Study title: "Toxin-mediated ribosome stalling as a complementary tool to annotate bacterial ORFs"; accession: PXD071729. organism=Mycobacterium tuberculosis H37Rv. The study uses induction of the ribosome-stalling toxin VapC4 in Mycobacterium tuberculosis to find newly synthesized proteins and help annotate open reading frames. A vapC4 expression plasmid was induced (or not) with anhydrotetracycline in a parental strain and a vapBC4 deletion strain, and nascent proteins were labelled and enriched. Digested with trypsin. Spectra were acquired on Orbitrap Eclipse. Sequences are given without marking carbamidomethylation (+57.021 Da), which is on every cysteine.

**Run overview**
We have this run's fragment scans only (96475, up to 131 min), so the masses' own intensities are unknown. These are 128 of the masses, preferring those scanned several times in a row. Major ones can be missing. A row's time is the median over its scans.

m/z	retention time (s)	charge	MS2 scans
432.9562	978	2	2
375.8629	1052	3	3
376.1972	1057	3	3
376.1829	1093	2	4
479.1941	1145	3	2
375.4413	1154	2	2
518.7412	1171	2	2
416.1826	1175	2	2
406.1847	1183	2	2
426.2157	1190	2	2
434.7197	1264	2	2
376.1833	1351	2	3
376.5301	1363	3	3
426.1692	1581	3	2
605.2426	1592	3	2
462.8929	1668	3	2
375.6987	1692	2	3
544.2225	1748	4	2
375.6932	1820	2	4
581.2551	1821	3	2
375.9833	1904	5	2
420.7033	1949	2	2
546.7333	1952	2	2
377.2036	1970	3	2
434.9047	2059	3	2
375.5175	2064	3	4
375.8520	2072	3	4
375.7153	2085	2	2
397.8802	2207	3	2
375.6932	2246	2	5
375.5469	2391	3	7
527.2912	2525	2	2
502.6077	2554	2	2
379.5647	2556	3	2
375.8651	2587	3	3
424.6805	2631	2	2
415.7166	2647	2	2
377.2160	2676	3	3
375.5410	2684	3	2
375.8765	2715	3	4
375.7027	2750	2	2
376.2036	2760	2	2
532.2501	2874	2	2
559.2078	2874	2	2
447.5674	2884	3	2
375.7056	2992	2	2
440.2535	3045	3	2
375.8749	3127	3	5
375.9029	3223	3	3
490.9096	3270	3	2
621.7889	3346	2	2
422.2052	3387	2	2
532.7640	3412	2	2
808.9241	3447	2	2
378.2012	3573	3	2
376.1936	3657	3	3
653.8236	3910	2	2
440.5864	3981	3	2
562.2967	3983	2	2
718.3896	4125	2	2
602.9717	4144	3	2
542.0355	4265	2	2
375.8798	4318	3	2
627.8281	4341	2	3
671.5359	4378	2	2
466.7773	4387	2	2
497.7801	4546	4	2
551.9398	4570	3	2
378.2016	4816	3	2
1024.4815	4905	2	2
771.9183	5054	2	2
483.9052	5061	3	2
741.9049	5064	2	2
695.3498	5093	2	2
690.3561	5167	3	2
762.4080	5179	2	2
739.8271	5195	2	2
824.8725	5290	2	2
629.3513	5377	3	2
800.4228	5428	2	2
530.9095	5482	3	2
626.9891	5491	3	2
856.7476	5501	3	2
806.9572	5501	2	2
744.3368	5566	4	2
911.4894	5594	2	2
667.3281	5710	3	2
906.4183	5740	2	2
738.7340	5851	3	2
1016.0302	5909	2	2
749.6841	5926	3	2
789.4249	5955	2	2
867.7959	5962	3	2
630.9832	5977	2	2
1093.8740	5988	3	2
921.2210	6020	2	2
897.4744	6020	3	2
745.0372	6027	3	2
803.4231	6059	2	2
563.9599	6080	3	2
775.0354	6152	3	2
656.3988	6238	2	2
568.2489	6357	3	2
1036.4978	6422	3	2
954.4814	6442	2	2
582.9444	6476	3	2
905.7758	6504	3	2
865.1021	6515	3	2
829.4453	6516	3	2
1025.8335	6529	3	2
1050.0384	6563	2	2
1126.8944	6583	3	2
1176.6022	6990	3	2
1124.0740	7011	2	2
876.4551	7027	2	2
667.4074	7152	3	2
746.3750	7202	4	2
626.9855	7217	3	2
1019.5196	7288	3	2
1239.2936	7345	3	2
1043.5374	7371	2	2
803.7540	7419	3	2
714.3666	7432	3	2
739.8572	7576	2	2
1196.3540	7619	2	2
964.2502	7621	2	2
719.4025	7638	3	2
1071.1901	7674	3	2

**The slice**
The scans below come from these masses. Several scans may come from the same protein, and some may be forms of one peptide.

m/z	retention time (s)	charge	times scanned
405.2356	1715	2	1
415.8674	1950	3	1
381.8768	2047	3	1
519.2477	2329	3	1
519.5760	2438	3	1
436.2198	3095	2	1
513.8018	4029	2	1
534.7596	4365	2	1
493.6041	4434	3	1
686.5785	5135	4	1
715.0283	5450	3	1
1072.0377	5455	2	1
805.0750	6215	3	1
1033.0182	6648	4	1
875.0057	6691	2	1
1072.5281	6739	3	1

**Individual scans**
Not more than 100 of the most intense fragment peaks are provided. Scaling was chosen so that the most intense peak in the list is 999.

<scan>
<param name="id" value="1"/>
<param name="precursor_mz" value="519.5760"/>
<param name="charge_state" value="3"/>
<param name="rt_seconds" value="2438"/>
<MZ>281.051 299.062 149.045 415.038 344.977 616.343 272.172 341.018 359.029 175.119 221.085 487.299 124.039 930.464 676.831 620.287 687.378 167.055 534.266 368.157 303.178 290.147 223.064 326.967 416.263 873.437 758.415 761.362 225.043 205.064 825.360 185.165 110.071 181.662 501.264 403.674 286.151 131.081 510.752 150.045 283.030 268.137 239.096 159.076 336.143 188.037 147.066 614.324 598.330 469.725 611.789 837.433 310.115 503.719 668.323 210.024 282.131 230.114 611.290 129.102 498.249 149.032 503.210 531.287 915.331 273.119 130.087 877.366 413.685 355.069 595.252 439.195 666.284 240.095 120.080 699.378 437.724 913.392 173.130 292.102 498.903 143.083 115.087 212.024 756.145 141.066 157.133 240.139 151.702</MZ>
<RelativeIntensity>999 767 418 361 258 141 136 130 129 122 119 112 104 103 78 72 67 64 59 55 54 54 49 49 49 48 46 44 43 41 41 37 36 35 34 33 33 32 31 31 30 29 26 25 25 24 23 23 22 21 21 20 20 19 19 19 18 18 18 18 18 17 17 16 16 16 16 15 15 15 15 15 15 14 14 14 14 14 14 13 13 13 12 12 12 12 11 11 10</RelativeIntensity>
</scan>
Peak labels: y1 +R = 175.119, y2 +Q = 303.178, y3 +I = 416.263, y4 +A = 487.299, y5 +E = 616.343, y6 +A = 687.378, y7 +A = 758.415, y8 +D = 873.437, y9 +G = 930.464, y10(2+) +H = 534.266, y12(2+) +GD = 620.287, y13(2+) +I = 676.831, b2 +GM(ox) = 205.064, y2-NH3 = 286.151, y5-H2O = 598.330, y12-H2O(2+) = 611.290, y13-NH3(2+) = 668.323, b2-CH4SO = 141.066, imm H = 110.071, y12-H2O(2+) M+1 = 611.789
Matches:
- GM(ox)IGDHGDAAEAIQR (near certain)

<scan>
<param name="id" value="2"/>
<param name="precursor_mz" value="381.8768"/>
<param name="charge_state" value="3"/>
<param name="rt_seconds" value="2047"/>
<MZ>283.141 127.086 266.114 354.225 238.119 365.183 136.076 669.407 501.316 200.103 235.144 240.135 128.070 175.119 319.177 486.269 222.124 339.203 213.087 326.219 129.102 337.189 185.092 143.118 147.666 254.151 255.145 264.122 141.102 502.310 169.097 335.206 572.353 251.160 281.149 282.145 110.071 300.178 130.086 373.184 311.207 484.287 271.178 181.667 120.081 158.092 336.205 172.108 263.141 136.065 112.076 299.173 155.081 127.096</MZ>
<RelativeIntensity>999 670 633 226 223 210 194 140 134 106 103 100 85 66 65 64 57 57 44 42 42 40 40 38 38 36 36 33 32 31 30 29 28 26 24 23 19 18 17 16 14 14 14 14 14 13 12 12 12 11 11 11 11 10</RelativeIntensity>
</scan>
Peak labels: y1 +R = 175.119, y4 +PTK = 501.316, y4(2+) = 251.160, y5 +A = 572.353, y6 +P = 669.407, y6(2+) = 335.206, b2 +YV = 263.141, y1-NH3 = 158.092, y4-NH3 = 484.287, a2 = 235.144, imm Y = 136.076
Matches:
- YVPDPAPTKR (near certain)

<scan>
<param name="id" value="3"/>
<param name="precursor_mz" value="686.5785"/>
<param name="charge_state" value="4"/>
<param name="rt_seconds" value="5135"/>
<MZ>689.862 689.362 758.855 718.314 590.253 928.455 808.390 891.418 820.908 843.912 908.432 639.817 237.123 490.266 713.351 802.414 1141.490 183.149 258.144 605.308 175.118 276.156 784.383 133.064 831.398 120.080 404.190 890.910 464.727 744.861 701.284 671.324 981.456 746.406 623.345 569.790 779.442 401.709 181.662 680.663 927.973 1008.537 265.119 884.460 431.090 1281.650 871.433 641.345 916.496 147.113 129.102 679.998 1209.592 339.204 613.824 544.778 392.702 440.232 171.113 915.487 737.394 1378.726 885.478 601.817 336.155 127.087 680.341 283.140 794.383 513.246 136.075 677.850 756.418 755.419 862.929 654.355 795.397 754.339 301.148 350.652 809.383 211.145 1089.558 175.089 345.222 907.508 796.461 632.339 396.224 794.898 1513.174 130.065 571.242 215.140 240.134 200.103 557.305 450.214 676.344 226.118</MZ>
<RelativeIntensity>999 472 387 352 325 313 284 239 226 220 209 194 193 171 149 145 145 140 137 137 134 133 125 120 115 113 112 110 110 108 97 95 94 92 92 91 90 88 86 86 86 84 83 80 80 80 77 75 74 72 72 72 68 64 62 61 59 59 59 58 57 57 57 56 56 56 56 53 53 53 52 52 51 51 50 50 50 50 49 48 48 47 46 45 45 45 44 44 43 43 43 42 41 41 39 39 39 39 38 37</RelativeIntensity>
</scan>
Peak labels: y1 +R = 175.118, y4 +GGD = 404.190, y6 +GE = 590.253, y7 +Q = 718.314, y8 +I = 831.398, y9 +P = 928.455, y9(2+) = 464.727, y24(3+) = 891.418, b6 = 676.344, b9(2+) +PHD = 513.246, b10(2+) +I = 569.790, b11 +A = 1209.592, b11(2+) = 605.308, b13(2+) +CF = 758.855, b14(2+) +V = 808.390, b15(2+) +A = 843.912, b16(2+) +E = 908.432, y7-NH3 = 701.284, y7-H2O(2+) = 350.652, int. PIQ = 339.204, int. PIQG = 396.224, imm F = 120.080
Matches:
- AAFETRPHDIACFVAEPIQGEGGDR (near certain)

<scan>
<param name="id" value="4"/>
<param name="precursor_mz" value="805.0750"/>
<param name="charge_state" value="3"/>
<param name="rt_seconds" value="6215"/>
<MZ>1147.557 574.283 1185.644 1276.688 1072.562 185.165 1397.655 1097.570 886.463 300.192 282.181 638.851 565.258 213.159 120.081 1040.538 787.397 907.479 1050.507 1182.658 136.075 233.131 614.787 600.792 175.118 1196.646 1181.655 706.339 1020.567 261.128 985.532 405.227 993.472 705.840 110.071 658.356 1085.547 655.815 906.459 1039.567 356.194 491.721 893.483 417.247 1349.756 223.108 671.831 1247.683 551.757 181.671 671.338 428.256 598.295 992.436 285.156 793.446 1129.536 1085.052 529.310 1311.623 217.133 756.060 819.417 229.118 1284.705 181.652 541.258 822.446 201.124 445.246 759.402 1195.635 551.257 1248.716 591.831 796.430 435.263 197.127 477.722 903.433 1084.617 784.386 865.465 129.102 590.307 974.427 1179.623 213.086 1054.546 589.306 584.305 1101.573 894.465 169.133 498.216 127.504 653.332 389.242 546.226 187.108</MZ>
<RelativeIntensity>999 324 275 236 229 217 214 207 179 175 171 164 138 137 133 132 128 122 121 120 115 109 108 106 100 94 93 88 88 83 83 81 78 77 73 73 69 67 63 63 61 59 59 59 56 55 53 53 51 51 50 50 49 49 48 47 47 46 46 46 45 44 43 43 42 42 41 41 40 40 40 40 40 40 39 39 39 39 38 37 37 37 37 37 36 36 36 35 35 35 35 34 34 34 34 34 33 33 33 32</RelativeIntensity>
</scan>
Peak labels: y1 +R = 175.118, y4 +PVG = 428.256, y5 +T = 529.310, y6 +E = 658.356, y7 +E = 787.397, y8 +V = 886.463, y9 +V = 985.532, y10 +S = 1072.562, y11 +I = 1185.644, y12 +V = 1284.705, y20(2+) = 1085.052, b5 = 546.226, b9 = 992.436, b10(2+) +H = 565.258, b11(2+) +V = 614.787, b12(2+) +I = 671.338, b18(2+) = 993.472, y10-H2O = 1054.546, b9-H2O = 974.427, b13-H2O(2+) = 705.840, a2 = 217.133, int. VVT-H2O = 282.181, int. VVT = 300.192, int. PDGEV = 498.216, imm H = 110.071, imm F = 120.081, b13-H2O(2+) M+1 = 706.339, y20(2+) M+1 = 1085.547
Matches:
- FPDGEVVTM(ox)HVISVVEETPVGR (near certain)

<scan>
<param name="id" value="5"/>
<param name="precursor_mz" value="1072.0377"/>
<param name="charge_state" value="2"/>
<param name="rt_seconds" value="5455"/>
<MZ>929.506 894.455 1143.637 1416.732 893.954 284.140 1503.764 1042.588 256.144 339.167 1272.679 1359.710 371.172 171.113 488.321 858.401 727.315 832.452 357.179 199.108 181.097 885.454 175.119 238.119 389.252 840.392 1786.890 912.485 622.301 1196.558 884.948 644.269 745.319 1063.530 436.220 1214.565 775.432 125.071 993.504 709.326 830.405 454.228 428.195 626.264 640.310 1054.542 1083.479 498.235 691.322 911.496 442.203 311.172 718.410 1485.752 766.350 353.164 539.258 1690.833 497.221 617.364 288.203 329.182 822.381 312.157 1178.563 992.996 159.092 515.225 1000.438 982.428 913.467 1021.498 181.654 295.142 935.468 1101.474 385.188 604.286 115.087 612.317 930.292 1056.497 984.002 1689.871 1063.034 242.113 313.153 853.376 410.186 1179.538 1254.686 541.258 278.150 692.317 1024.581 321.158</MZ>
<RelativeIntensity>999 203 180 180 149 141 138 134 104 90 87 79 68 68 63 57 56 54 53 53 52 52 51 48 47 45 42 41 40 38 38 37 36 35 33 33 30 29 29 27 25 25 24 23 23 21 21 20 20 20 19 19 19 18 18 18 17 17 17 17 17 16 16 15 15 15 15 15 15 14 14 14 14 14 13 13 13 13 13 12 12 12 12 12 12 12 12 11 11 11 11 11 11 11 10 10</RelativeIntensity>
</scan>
Peak labels: y1 +R = 175.119, y2 +L = 288.203, y3 +T = 389.252, y4 +V = 488.321, y5 +E = 617.364, y6 +T = 718.410, y7 +G = 775.432, y8 +G = 832.452, y9 +P = 929.506, y10 +L = 1042.588, y11 +T = 1143.637, y12 +E = 1272.679, y13 +S = 1359.710, y14 +G = 1416.732, y15 +S = 1503.764, y17 +PW = 1786.890, y17(2+) = 893.954, y19(2+) +PT = 992.996, b4 = 357.179, b5 +P = 454.228, b6 +W = 640.310, b10 = 1000.438, b11 +T = 1101.474, b12 +L = 1214.565, y9-H2O = 911.496, y9-NH3 = 912.485, y10-H2O = 1024.581, y15-H2O = 1485.752, y17-H2O(2+) = 884.948, y18-H2O(2+) = 935.468, y19-H2O(2+) = 984.002, b3-H2O = 238.119, b4-H2O = 339.167, b5-H2O = 436.220, b6-H2O = 622.301, b7-H2O = 709.326, b8-H2O = 766.350, b9-H2O = 853.376, b10-H2O = 982.428, b11-H2O = 1083.479, b12-H2O = 1196.558, a4 = 329.182, a6 = 612.317, parent-H2O(2+) = 1063.034, parent-NH3(2+) = 1063.530, int. PT-CO = 171.113, int. PT-H2O = 181.097, int. PT = 199.108, int. PW-CO = 256.144, int. PW = 284.140, int. PGGT = 313.153, int. PWS-H2O = 353.164, int. PWS = 371.172, int. TPW = 385.188, int. PWSG = 428.195, int. PWSGS = 515.225, int. PGGTEV = 541.258, int. PWSGSE = 644.269, imm W = 159.092, y17-H2O(2+) M+1 = 885.454, y17(2+) M+1 = 894.455, y19(2+) M+1 = 993.504
Matches:
- TGPTPWSGSETLPGGTEVTLR (near certain)

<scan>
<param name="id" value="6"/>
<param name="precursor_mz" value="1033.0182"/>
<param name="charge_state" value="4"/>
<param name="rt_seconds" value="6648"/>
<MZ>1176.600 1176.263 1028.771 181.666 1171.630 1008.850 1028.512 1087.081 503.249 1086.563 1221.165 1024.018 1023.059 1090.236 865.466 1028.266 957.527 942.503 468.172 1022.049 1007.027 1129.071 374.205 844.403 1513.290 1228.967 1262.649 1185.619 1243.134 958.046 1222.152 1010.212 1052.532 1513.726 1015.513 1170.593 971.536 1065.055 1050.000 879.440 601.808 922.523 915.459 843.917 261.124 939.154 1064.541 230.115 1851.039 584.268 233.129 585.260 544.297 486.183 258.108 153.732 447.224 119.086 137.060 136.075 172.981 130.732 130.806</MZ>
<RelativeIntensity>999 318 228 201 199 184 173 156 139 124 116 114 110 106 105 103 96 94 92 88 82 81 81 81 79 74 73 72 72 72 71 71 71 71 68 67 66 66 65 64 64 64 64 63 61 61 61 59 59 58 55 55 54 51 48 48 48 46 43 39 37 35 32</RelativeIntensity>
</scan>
Peak labels: y9(2+) = 544.297, y10(2+) +D = 601.808, y16(2+) = 843.917, y17(2+) +A = 879.440, y20(2+) +ALA = 1007.027, y21(2+) +D = 1064.541, y29(3+) = 1008.850, y33(3+) = 1176.263, b2 +QE = 258.108, y23-NH3(2+) = 1176.600, b5-NH3 = 486.183, b6-H2O = 584.268, b6-NH3 = 585.260, b19-NH3(2+) = 1050.000, a2 = 230.115, parent-H2O(4+) = 1028.266, parent-NH3(4+) = 1028.512, int. PY-CO = 233.129, int. PY = 261.124, int. PYL = 374.205, int. PYLE = 503.249, imm Y = 136.075, parent-NH3(4+) M+1 = 1028.771
Matches:
- QESTGVPYLEPLSDKDIQDALAAAAAVGDDRIQQQTTGR isolated at M+1 (toss-up)
- QESTGVPYLEPLSDKDIQ(deam)DALAAAAAVGDDRIQQQTTGR (long shot)
The 1 Da shift has two readings: isotope or deamidation.

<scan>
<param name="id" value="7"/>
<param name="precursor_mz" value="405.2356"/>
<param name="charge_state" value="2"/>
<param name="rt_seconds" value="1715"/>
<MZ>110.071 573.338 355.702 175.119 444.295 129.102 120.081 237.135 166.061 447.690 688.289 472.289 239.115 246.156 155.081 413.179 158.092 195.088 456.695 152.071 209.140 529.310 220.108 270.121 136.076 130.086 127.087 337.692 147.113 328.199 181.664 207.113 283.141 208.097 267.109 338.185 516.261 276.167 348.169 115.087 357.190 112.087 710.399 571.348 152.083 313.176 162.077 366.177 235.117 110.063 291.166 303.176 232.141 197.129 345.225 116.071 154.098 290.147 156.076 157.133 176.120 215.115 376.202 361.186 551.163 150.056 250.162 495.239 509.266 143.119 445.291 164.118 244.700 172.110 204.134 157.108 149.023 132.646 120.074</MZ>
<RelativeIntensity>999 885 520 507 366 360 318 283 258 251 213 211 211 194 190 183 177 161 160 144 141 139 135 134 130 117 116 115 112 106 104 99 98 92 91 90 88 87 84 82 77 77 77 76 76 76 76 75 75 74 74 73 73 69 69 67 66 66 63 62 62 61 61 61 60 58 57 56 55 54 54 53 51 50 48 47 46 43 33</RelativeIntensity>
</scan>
Peak labels: y1 +R = 175.119, y2 +G = 232.141, y3 +L = 345.225, y4 +V = 444.295, y5 +E = 573.338, y6 +H = 710.399, y6(2+) = 355.702, b2 +VH = 237.135, b3 +E = 366.177, y1-H2O = 157.108, y1-NH3 = 158.092, y2-NH3 = 215.115, y3-NH3 = 328.199, b3-H2O = 348.169, a2 = 209.140, a3 = 338.185, int. HE-CO = 239.115, int. HE = 267.109, imm H = 110.071, imm R-NH3 = 112.087, y1 M+1 = 176.120
Matches:
- VHEVLGR (near certain)

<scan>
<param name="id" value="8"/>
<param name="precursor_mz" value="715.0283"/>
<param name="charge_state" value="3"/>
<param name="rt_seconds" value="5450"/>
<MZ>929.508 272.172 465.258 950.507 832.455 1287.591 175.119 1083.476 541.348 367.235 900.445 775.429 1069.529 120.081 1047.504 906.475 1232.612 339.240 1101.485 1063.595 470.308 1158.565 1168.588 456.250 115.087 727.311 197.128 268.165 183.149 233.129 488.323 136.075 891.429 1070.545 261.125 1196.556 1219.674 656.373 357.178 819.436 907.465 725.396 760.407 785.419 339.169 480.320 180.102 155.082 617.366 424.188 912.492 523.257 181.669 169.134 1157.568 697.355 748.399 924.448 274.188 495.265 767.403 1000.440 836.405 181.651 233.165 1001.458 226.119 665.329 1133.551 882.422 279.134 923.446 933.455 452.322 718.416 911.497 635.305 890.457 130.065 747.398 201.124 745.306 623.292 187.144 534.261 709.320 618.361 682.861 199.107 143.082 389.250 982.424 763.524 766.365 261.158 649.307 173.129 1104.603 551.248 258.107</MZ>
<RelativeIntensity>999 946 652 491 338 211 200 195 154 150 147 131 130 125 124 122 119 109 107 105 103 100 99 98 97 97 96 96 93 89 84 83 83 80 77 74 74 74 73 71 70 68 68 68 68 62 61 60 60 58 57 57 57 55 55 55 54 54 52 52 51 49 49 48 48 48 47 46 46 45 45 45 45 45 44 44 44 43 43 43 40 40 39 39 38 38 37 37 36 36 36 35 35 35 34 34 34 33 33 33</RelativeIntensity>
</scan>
Same neutral mass as scan 5, in a different charge state and at about the same time. The peaks in common include scan 5's y1, y3, y4, y5, y6, y7, y8 and y9.
Peak labels: y1 +R = 175.119, y3 +TL = 389.250, y4 +V = 488.323, y5 +E = 617.366, y6 +T = 718.416, y7 +G = 775.429, y8 +G = 832.455, y9 +P = 929.508, y9(2+) = 465.258, b4 = 357.178, b10 = 1000.440, b11 +T = 1101.485, y4-H2O = 470.308, y9-H2O = 911.497, y9-NH3 = 912.492, y9-H2O(2+) = 456.250, b4-H2O = 339.169, b8-H2O = 766.365, b10-H2O = 982.424, b11-H2O = 1083.476, b12-H2O = 1196.556, int. LPG = 268.165
Matches:
- TGPTPWSGSETLPGGTEVTLR (near certain)
Probably mixed in: VPYYSATLFDPR (2+, m/z 714.86): b2 = 197.128, y2 = 272.172, b4 = 523.257, y6 = 748.399, y7 = 819.436, y8 = 906.475, y9 = 1069.529

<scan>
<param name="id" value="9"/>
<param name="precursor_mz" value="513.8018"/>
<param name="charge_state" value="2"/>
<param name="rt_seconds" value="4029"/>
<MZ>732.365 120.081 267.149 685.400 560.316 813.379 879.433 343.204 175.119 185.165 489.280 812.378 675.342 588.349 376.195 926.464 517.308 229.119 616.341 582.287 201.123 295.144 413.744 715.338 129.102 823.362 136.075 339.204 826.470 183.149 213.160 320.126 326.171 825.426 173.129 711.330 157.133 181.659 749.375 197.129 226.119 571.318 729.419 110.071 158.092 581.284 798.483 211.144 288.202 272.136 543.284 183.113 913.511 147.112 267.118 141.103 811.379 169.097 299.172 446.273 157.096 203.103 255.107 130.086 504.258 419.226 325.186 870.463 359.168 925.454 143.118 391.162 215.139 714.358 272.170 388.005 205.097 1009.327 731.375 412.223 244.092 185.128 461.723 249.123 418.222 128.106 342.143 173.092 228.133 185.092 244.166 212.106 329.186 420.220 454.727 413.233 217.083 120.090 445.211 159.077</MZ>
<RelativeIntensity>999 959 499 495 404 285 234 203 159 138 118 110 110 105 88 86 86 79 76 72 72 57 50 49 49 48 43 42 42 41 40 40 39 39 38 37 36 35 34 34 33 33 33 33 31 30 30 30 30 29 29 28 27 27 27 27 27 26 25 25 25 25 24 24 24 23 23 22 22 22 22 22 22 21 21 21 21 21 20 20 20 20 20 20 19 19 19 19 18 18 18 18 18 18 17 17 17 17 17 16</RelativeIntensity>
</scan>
Peak labels: y1 +R = 175.119, y4 +TAV = 446.273, y5 +A = 517.308, y6 +A = 588.349, y7 +P = 685.400, y7(2+) = 343.204, y8 +I = 798.483, y9 +D = 913.511, b2 +LD = 229.119, y1-NH3 = 158.092, y6-NH3 = 571.318, a2 = 201.123
Matches:
- LDIPAATAVR (near certain)
Probably mixed in: FFGDALSNR (2+, m/z 513.75): b2 = 295.144, y3 = 376.195, y4 = 489.280, y5 = 560.316, y6 = 675.342, y7 = 732.365, y8 = 879.433

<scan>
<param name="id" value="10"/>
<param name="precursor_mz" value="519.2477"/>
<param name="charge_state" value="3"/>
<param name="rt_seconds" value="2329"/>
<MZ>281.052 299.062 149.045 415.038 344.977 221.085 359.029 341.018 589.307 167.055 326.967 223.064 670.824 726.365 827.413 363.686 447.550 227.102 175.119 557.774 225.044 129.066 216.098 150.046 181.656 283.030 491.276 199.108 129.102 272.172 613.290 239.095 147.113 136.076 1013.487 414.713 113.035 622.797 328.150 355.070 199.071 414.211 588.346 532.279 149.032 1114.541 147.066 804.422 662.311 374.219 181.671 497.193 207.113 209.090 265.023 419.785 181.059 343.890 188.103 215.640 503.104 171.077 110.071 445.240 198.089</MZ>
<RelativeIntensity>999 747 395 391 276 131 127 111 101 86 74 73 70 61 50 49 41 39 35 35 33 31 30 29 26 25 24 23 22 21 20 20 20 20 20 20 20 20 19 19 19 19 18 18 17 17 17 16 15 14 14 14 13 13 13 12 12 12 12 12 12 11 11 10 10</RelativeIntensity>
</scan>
Peak labels: y1 +R = 175.119, y3 +AQ = 374.219, y6 +GSA = 589.307, y7 +H = 726.365, y7(2+) = 363.686, y8 +T = 827.413, y8(2+) = 414.211, y9 +W = 1013.487, y10 +T = 1114.541, y10(2+) = 557.774, y12(2+) +PE = 670.824, y12(3+) = 447.550, b2 +TN = 216.098, y11-H2O(2+) = 613.290, y12-NH3(2+) = 662.311, b2-H2O = 198.089, b2-NH3 = 199.071, a2 = 188.103, imm H = 110.071, y8(2+) M+1 = 414.713
Matches:
- TNPETWTHGSAAQR (very likely)

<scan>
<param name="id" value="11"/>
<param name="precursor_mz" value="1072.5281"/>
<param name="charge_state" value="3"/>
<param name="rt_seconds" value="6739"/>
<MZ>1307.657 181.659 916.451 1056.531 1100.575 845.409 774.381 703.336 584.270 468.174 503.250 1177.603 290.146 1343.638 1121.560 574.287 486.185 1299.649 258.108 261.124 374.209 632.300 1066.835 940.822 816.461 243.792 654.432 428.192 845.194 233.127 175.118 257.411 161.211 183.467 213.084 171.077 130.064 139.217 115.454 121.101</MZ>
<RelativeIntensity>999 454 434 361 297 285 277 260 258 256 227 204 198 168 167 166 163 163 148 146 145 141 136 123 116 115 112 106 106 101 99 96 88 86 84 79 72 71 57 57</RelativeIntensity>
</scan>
Peak labels: y1 +R = 175.118, y2 +D = 290.146, y6 = 632.300, y7 +A = 703.336, y8 +A = 774.381, y9 +A = 845.409, y10 +A = 916.451, y12 +AL = 1100.575, y14 +QD = 1343.638, y21(2+) = 1056.531, y23(2+) +LE = 1177.603, y25(2+) +PY = 1307.657, b2 +QE = 258.108, b5-NH3 = 486.185, b6-H2O = 584.270, parent-NH3(3+) = 1066.835, int. PY-CO = 233.127, int. PY = 261.124, int. PYL = 374.209, int. PYLE = 503.250
Matches:
- QESTGVPYLEPLSDKDIQDALAAAAAVGDDR (very likely)

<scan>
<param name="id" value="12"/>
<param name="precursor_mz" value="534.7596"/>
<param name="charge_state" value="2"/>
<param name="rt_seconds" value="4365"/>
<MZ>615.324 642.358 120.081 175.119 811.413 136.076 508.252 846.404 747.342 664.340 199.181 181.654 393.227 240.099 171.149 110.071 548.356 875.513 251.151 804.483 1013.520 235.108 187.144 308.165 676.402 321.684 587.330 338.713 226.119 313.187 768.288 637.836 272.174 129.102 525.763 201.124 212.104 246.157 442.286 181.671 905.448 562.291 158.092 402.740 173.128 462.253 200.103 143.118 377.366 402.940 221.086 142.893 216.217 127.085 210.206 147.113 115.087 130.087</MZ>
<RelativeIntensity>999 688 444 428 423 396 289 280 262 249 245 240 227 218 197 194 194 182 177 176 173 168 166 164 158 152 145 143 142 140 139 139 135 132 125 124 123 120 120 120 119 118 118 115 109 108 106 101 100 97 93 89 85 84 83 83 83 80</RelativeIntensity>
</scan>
Peak labels: y1 +R = 175.119, y3 +AF = 393.227, y4 +D = 508.252, y6 +GV = 664.340, y7 +F = 811.413, b7 = 747.342, y1-NH3 = 158.092, b2-H2O = 240.099, imm F = 120.081
Matches:
- QEFGVDAFR (near certain)

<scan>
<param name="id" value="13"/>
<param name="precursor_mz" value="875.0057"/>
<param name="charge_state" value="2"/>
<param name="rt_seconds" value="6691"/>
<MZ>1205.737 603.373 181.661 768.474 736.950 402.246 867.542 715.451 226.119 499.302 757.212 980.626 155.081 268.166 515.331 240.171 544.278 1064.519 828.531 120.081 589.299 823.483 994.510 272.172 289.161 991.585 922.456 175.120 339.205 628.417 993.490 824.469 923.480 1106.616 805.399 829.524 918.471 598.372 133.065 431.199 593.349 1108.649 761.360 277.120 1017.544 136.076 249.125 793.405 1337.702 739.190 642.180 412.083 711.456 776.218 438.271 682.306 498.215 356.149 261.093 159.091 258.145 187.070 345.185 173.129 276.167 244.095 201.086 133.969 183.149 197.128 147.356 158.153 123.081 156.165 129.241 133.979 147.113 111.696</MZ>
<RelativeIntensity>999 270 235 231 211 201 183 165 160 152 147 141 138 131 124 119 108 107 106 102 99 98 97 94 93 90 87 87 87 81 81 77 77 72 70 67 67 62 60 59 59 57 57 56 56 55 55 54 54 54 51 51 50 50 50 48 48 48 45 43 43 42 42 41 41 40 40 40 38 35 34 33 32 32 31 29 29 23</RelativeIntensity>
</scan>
Peak labels: y1 +R = 175.120, y3 +GG = 289.161, y4 +L = 402.246, y5 +P = 499.302, y6 +V = 598.372, y7 +L = 711.456, y8 +G = 768.474, y9 +V = 867.542, y10 +I = 980.626, y12 +PQ = 1205.737, y12(2+) = 603.373, y15(2+) +PGI = 736.950, b2 +FE = 277.120, b4 +PG = 431.199, b5 +I = 544.278, a2 = 249.125, int. PG = 155.081, int. VP = 197.128, int. PQ = 226.119, int. PGI = 268.166, int. IPQ = 339.205, int. PQIV = 438.271, imm F = 120.081
Matches:
- FEPGIPQIVGLVPLGGR (near certain)

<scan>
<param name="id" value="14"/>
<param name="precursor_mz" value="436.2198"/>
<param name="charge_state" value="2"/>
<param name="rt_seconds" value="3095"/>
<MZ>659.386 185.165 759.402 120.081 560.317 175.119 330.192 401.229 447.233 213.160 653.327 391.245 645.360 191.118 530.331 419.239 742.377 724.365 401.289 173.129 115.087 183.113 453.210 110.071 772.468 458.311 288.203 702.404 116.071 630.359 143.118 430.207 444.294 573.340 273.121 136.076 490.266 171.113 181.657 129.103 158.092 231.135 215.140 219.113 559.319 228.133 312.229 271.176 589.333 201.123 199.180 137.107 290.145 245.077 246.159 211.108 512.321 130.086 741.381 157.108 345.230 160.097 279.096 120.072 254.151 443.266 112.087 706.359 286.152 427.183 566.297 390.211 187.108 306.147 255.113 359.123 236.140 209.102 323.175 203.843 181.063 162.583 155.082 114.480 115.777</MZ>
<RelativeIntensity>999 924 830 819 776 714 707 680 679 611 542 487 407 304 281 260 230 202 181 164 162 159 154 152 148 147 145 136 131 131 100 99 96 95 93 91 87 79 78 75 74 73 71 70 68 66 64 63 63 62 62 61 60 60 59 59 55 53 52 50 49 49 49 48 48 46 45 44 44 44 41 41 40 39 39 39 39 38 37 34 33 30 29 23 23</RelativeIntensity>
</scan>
Peak labels: y1 +R = 175.119, y2 +D = 290.145, y3 +Y = 453.210, y4 +I = 566.297, y5 +S = 653.327, y6 +A = 724.365, b2 +FA = 219.113, b3 +S = 306.147, y1-H2O = 157.108, y1-NH3 = 158.092, y2-NH3 = 273.121, y6-H2O = 706.359, a2 = 191.118, imm R-NH3 = 112.087, imm F = 120.081, imm Y = 136.076
Matches:
- FASIYDR (near certain)
Probably mixed in: VLVIGSGAR (2+, m/z 436.27): b2 = 213.160, y2 = 246.159, b3 = 312.229, y4 = 390.211, y5 = 447.233, y6 = 560.317, y7 = 659.386, y8 = 772.468

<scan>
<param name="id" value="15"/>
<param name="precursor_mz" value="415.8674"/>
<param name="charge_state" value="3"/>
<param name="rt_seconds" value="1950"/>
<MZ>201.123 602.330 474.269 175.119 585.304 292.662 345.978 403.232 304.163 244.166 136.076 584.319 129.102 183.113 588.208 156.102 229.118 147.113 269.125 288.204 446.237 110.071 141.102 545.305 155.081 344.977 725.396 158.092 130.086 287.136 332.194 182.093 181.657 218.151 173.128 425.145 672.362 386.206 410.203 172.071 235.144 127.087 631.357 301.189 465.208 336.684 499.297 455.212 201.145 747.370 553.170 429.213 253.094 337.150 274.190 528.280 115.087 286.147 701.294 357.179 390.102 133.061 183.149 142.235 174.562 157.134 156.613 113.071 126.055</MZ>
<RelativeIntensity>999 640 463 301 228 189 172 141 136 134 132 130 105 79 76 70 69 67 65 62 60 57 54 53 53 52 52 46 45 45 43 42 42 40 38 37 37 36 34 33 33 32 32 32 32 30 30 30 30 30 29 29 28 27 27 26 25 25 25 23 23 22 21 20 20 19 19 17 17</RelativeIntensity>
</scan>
Peak labels: y1 +K = 147.113, y3 +GQ = 332.194, y4 +N = 446.237, y5 +V = 545.305, b4 = 425.145, b5 +Y = 588.208, b6 +I = 701.294, y1-H2O = 129.102, y1-NH3 = 130.086, y4-NH3 = 429.213, y5-NH3 = 528.280, imm H = 110.071, imm Y = 136.076
Matches:
- DGDHYIVNGQK (very likely)

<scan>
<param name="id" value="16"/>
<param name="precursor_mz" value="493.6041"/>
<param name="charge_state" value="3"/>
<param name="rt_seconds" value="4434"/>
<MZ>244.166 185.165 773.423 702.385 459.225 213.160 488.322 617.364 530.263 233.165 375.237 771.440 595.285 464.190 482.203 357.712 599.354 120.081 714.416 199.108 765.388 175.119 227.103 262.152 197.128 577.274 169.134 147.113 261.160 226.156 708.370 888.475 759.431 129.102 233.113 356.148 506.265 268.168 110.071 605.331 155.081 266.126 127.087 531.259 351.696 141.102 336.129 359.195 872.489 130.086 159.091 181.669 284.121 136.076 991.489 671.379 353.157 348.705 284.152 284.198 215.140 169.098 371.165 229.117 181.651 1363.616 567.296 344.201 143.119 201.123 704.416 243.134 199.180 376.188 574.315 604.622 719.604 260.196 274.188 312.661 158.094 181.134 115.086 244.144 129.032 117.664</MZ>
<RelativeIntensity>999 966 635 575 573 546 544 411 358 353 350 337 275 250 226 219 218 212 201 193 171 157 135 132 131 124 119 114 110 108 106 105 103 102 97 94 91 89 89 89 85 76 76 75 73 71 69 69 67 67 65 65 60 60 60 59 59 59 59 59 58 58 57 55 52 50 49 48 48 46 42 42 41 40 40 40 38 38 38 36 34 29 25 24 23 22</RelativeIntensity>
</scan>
Peak labels: y1 +R = 175.119, y2 +S = 262.152, y3 +I = 375.237, y4 +L = 488.322, y5 +E = 617.364, y6 +P = 714.416, y6(2+) = 357.712, y7 +G = 771.440, b4 = 482.203, b5 +L = 595.285, b6 +L = 708.370, b7 +G = 765.388, b9 +PE = 991.489, y1-NH3 = 158.094, y2-H2O = 244.144, y5-H2O = 599.354, y6-H2O(2+) = 348.705, b3-H2O = 336.129, b4-H2O = 464.190, b5-H2O = 577.274, int. LGP = 268.168, int. SHQ = 353.157, imm H = 110.071
Matches:
- ESHQLLGPELISR (near certain)
Probably mixed in: LVAPVFDPK (2+, m/z 493.29): y1 = 147.113, b2 = 213.160, y2 = 244.166, b3 = 284.198, y3 = 359.195, y4 = 506.265, y5 = 605.331, y6 = 702.385, y7 = 773.423, y8 = 872.489

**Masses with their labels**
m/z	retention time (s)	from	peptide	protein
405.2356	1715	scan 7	VHEVLGR	lat
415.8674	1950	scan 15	DGDHYIVNGQK	fadE29
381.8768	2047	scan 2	YVPDPAPTKR	Rv0221
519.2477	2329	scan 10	TNPETWTHGSAAQR	Rv2575
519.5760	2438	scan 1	GM(ox)IGDHGDAAEAIQR	Rv3788
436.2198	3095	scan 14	FASIYDR	fadE29
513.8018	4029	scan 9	LDIPAATAVR	ureB
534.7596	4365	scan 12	QEFGVDAFR	Rv0221
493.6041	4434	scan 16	ESHQLLGPELISR	Rv0221
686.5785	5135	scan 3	AAFETRPHDIACFVAEPIQGEGGDR	lat
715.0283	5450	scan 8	TGPTPWSGSETLPGGTEVTLR	Rv3788
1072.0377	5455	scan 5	TGPTPWSGSETLPGGTEVTLR	Rv3788
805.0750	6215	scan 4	FPDGEVVTM(ox)HVISVVEETPVGR	Rv3788
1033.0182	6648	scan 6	QESTGVPYLEPLSDKDIQDALAAAAAVGDDRIQQQTTGR isolated at M+1 (only a guess)	Rv2575, if the peptide is right
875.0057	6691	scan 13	FEPGIPQIVGLVPLGGR	ureB
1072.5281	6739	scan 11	QESTGVPYLEPLSDKDIQDALAAAAAVGDDR	Rv2575

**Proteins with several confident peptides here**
- Scans 1, 4, 5 and 8: 3 peptides of Uncharacterized protein Rv3788 (Rv3788, P9WKW7). These scans cover residues 41-55 and 75-117 of its 161 residues.
- Scans 2, 12 and 16: 3 peptides of Putative diacyglycerol O-acyltransferase Rv0221 (Rv0221, P9WKB7). These scans cover residues 36-44, 166-175 and 335-347 of its 469 residues.
- Scans 3 and 7: 2 peptides of L-lysine-epsilon aminotransferase (lat, P9WQ77). These scans cover residues 20-26 and 223-247 of its 449 residues.
- Scans 9 and 13: 2 peptides of Urease subunit beta (ureB, P9WFE9). These scans cover residues 62-88 of its 104 residues.
- Scans 10 and 11: 2 peptides of Uncharacterized protein Rv2575 (Rv2575, P9WL85). These scans cover residues 216-246 and 255-268 of its 293 residues. Scan 6 may belong here too.
- Scans 14 and 15: 2 peptides of Acyl-CoA dehydrogenase FadE29 (fadE29, P71858). These scans cover residues 144-154 and 251-257 of its 387 residues.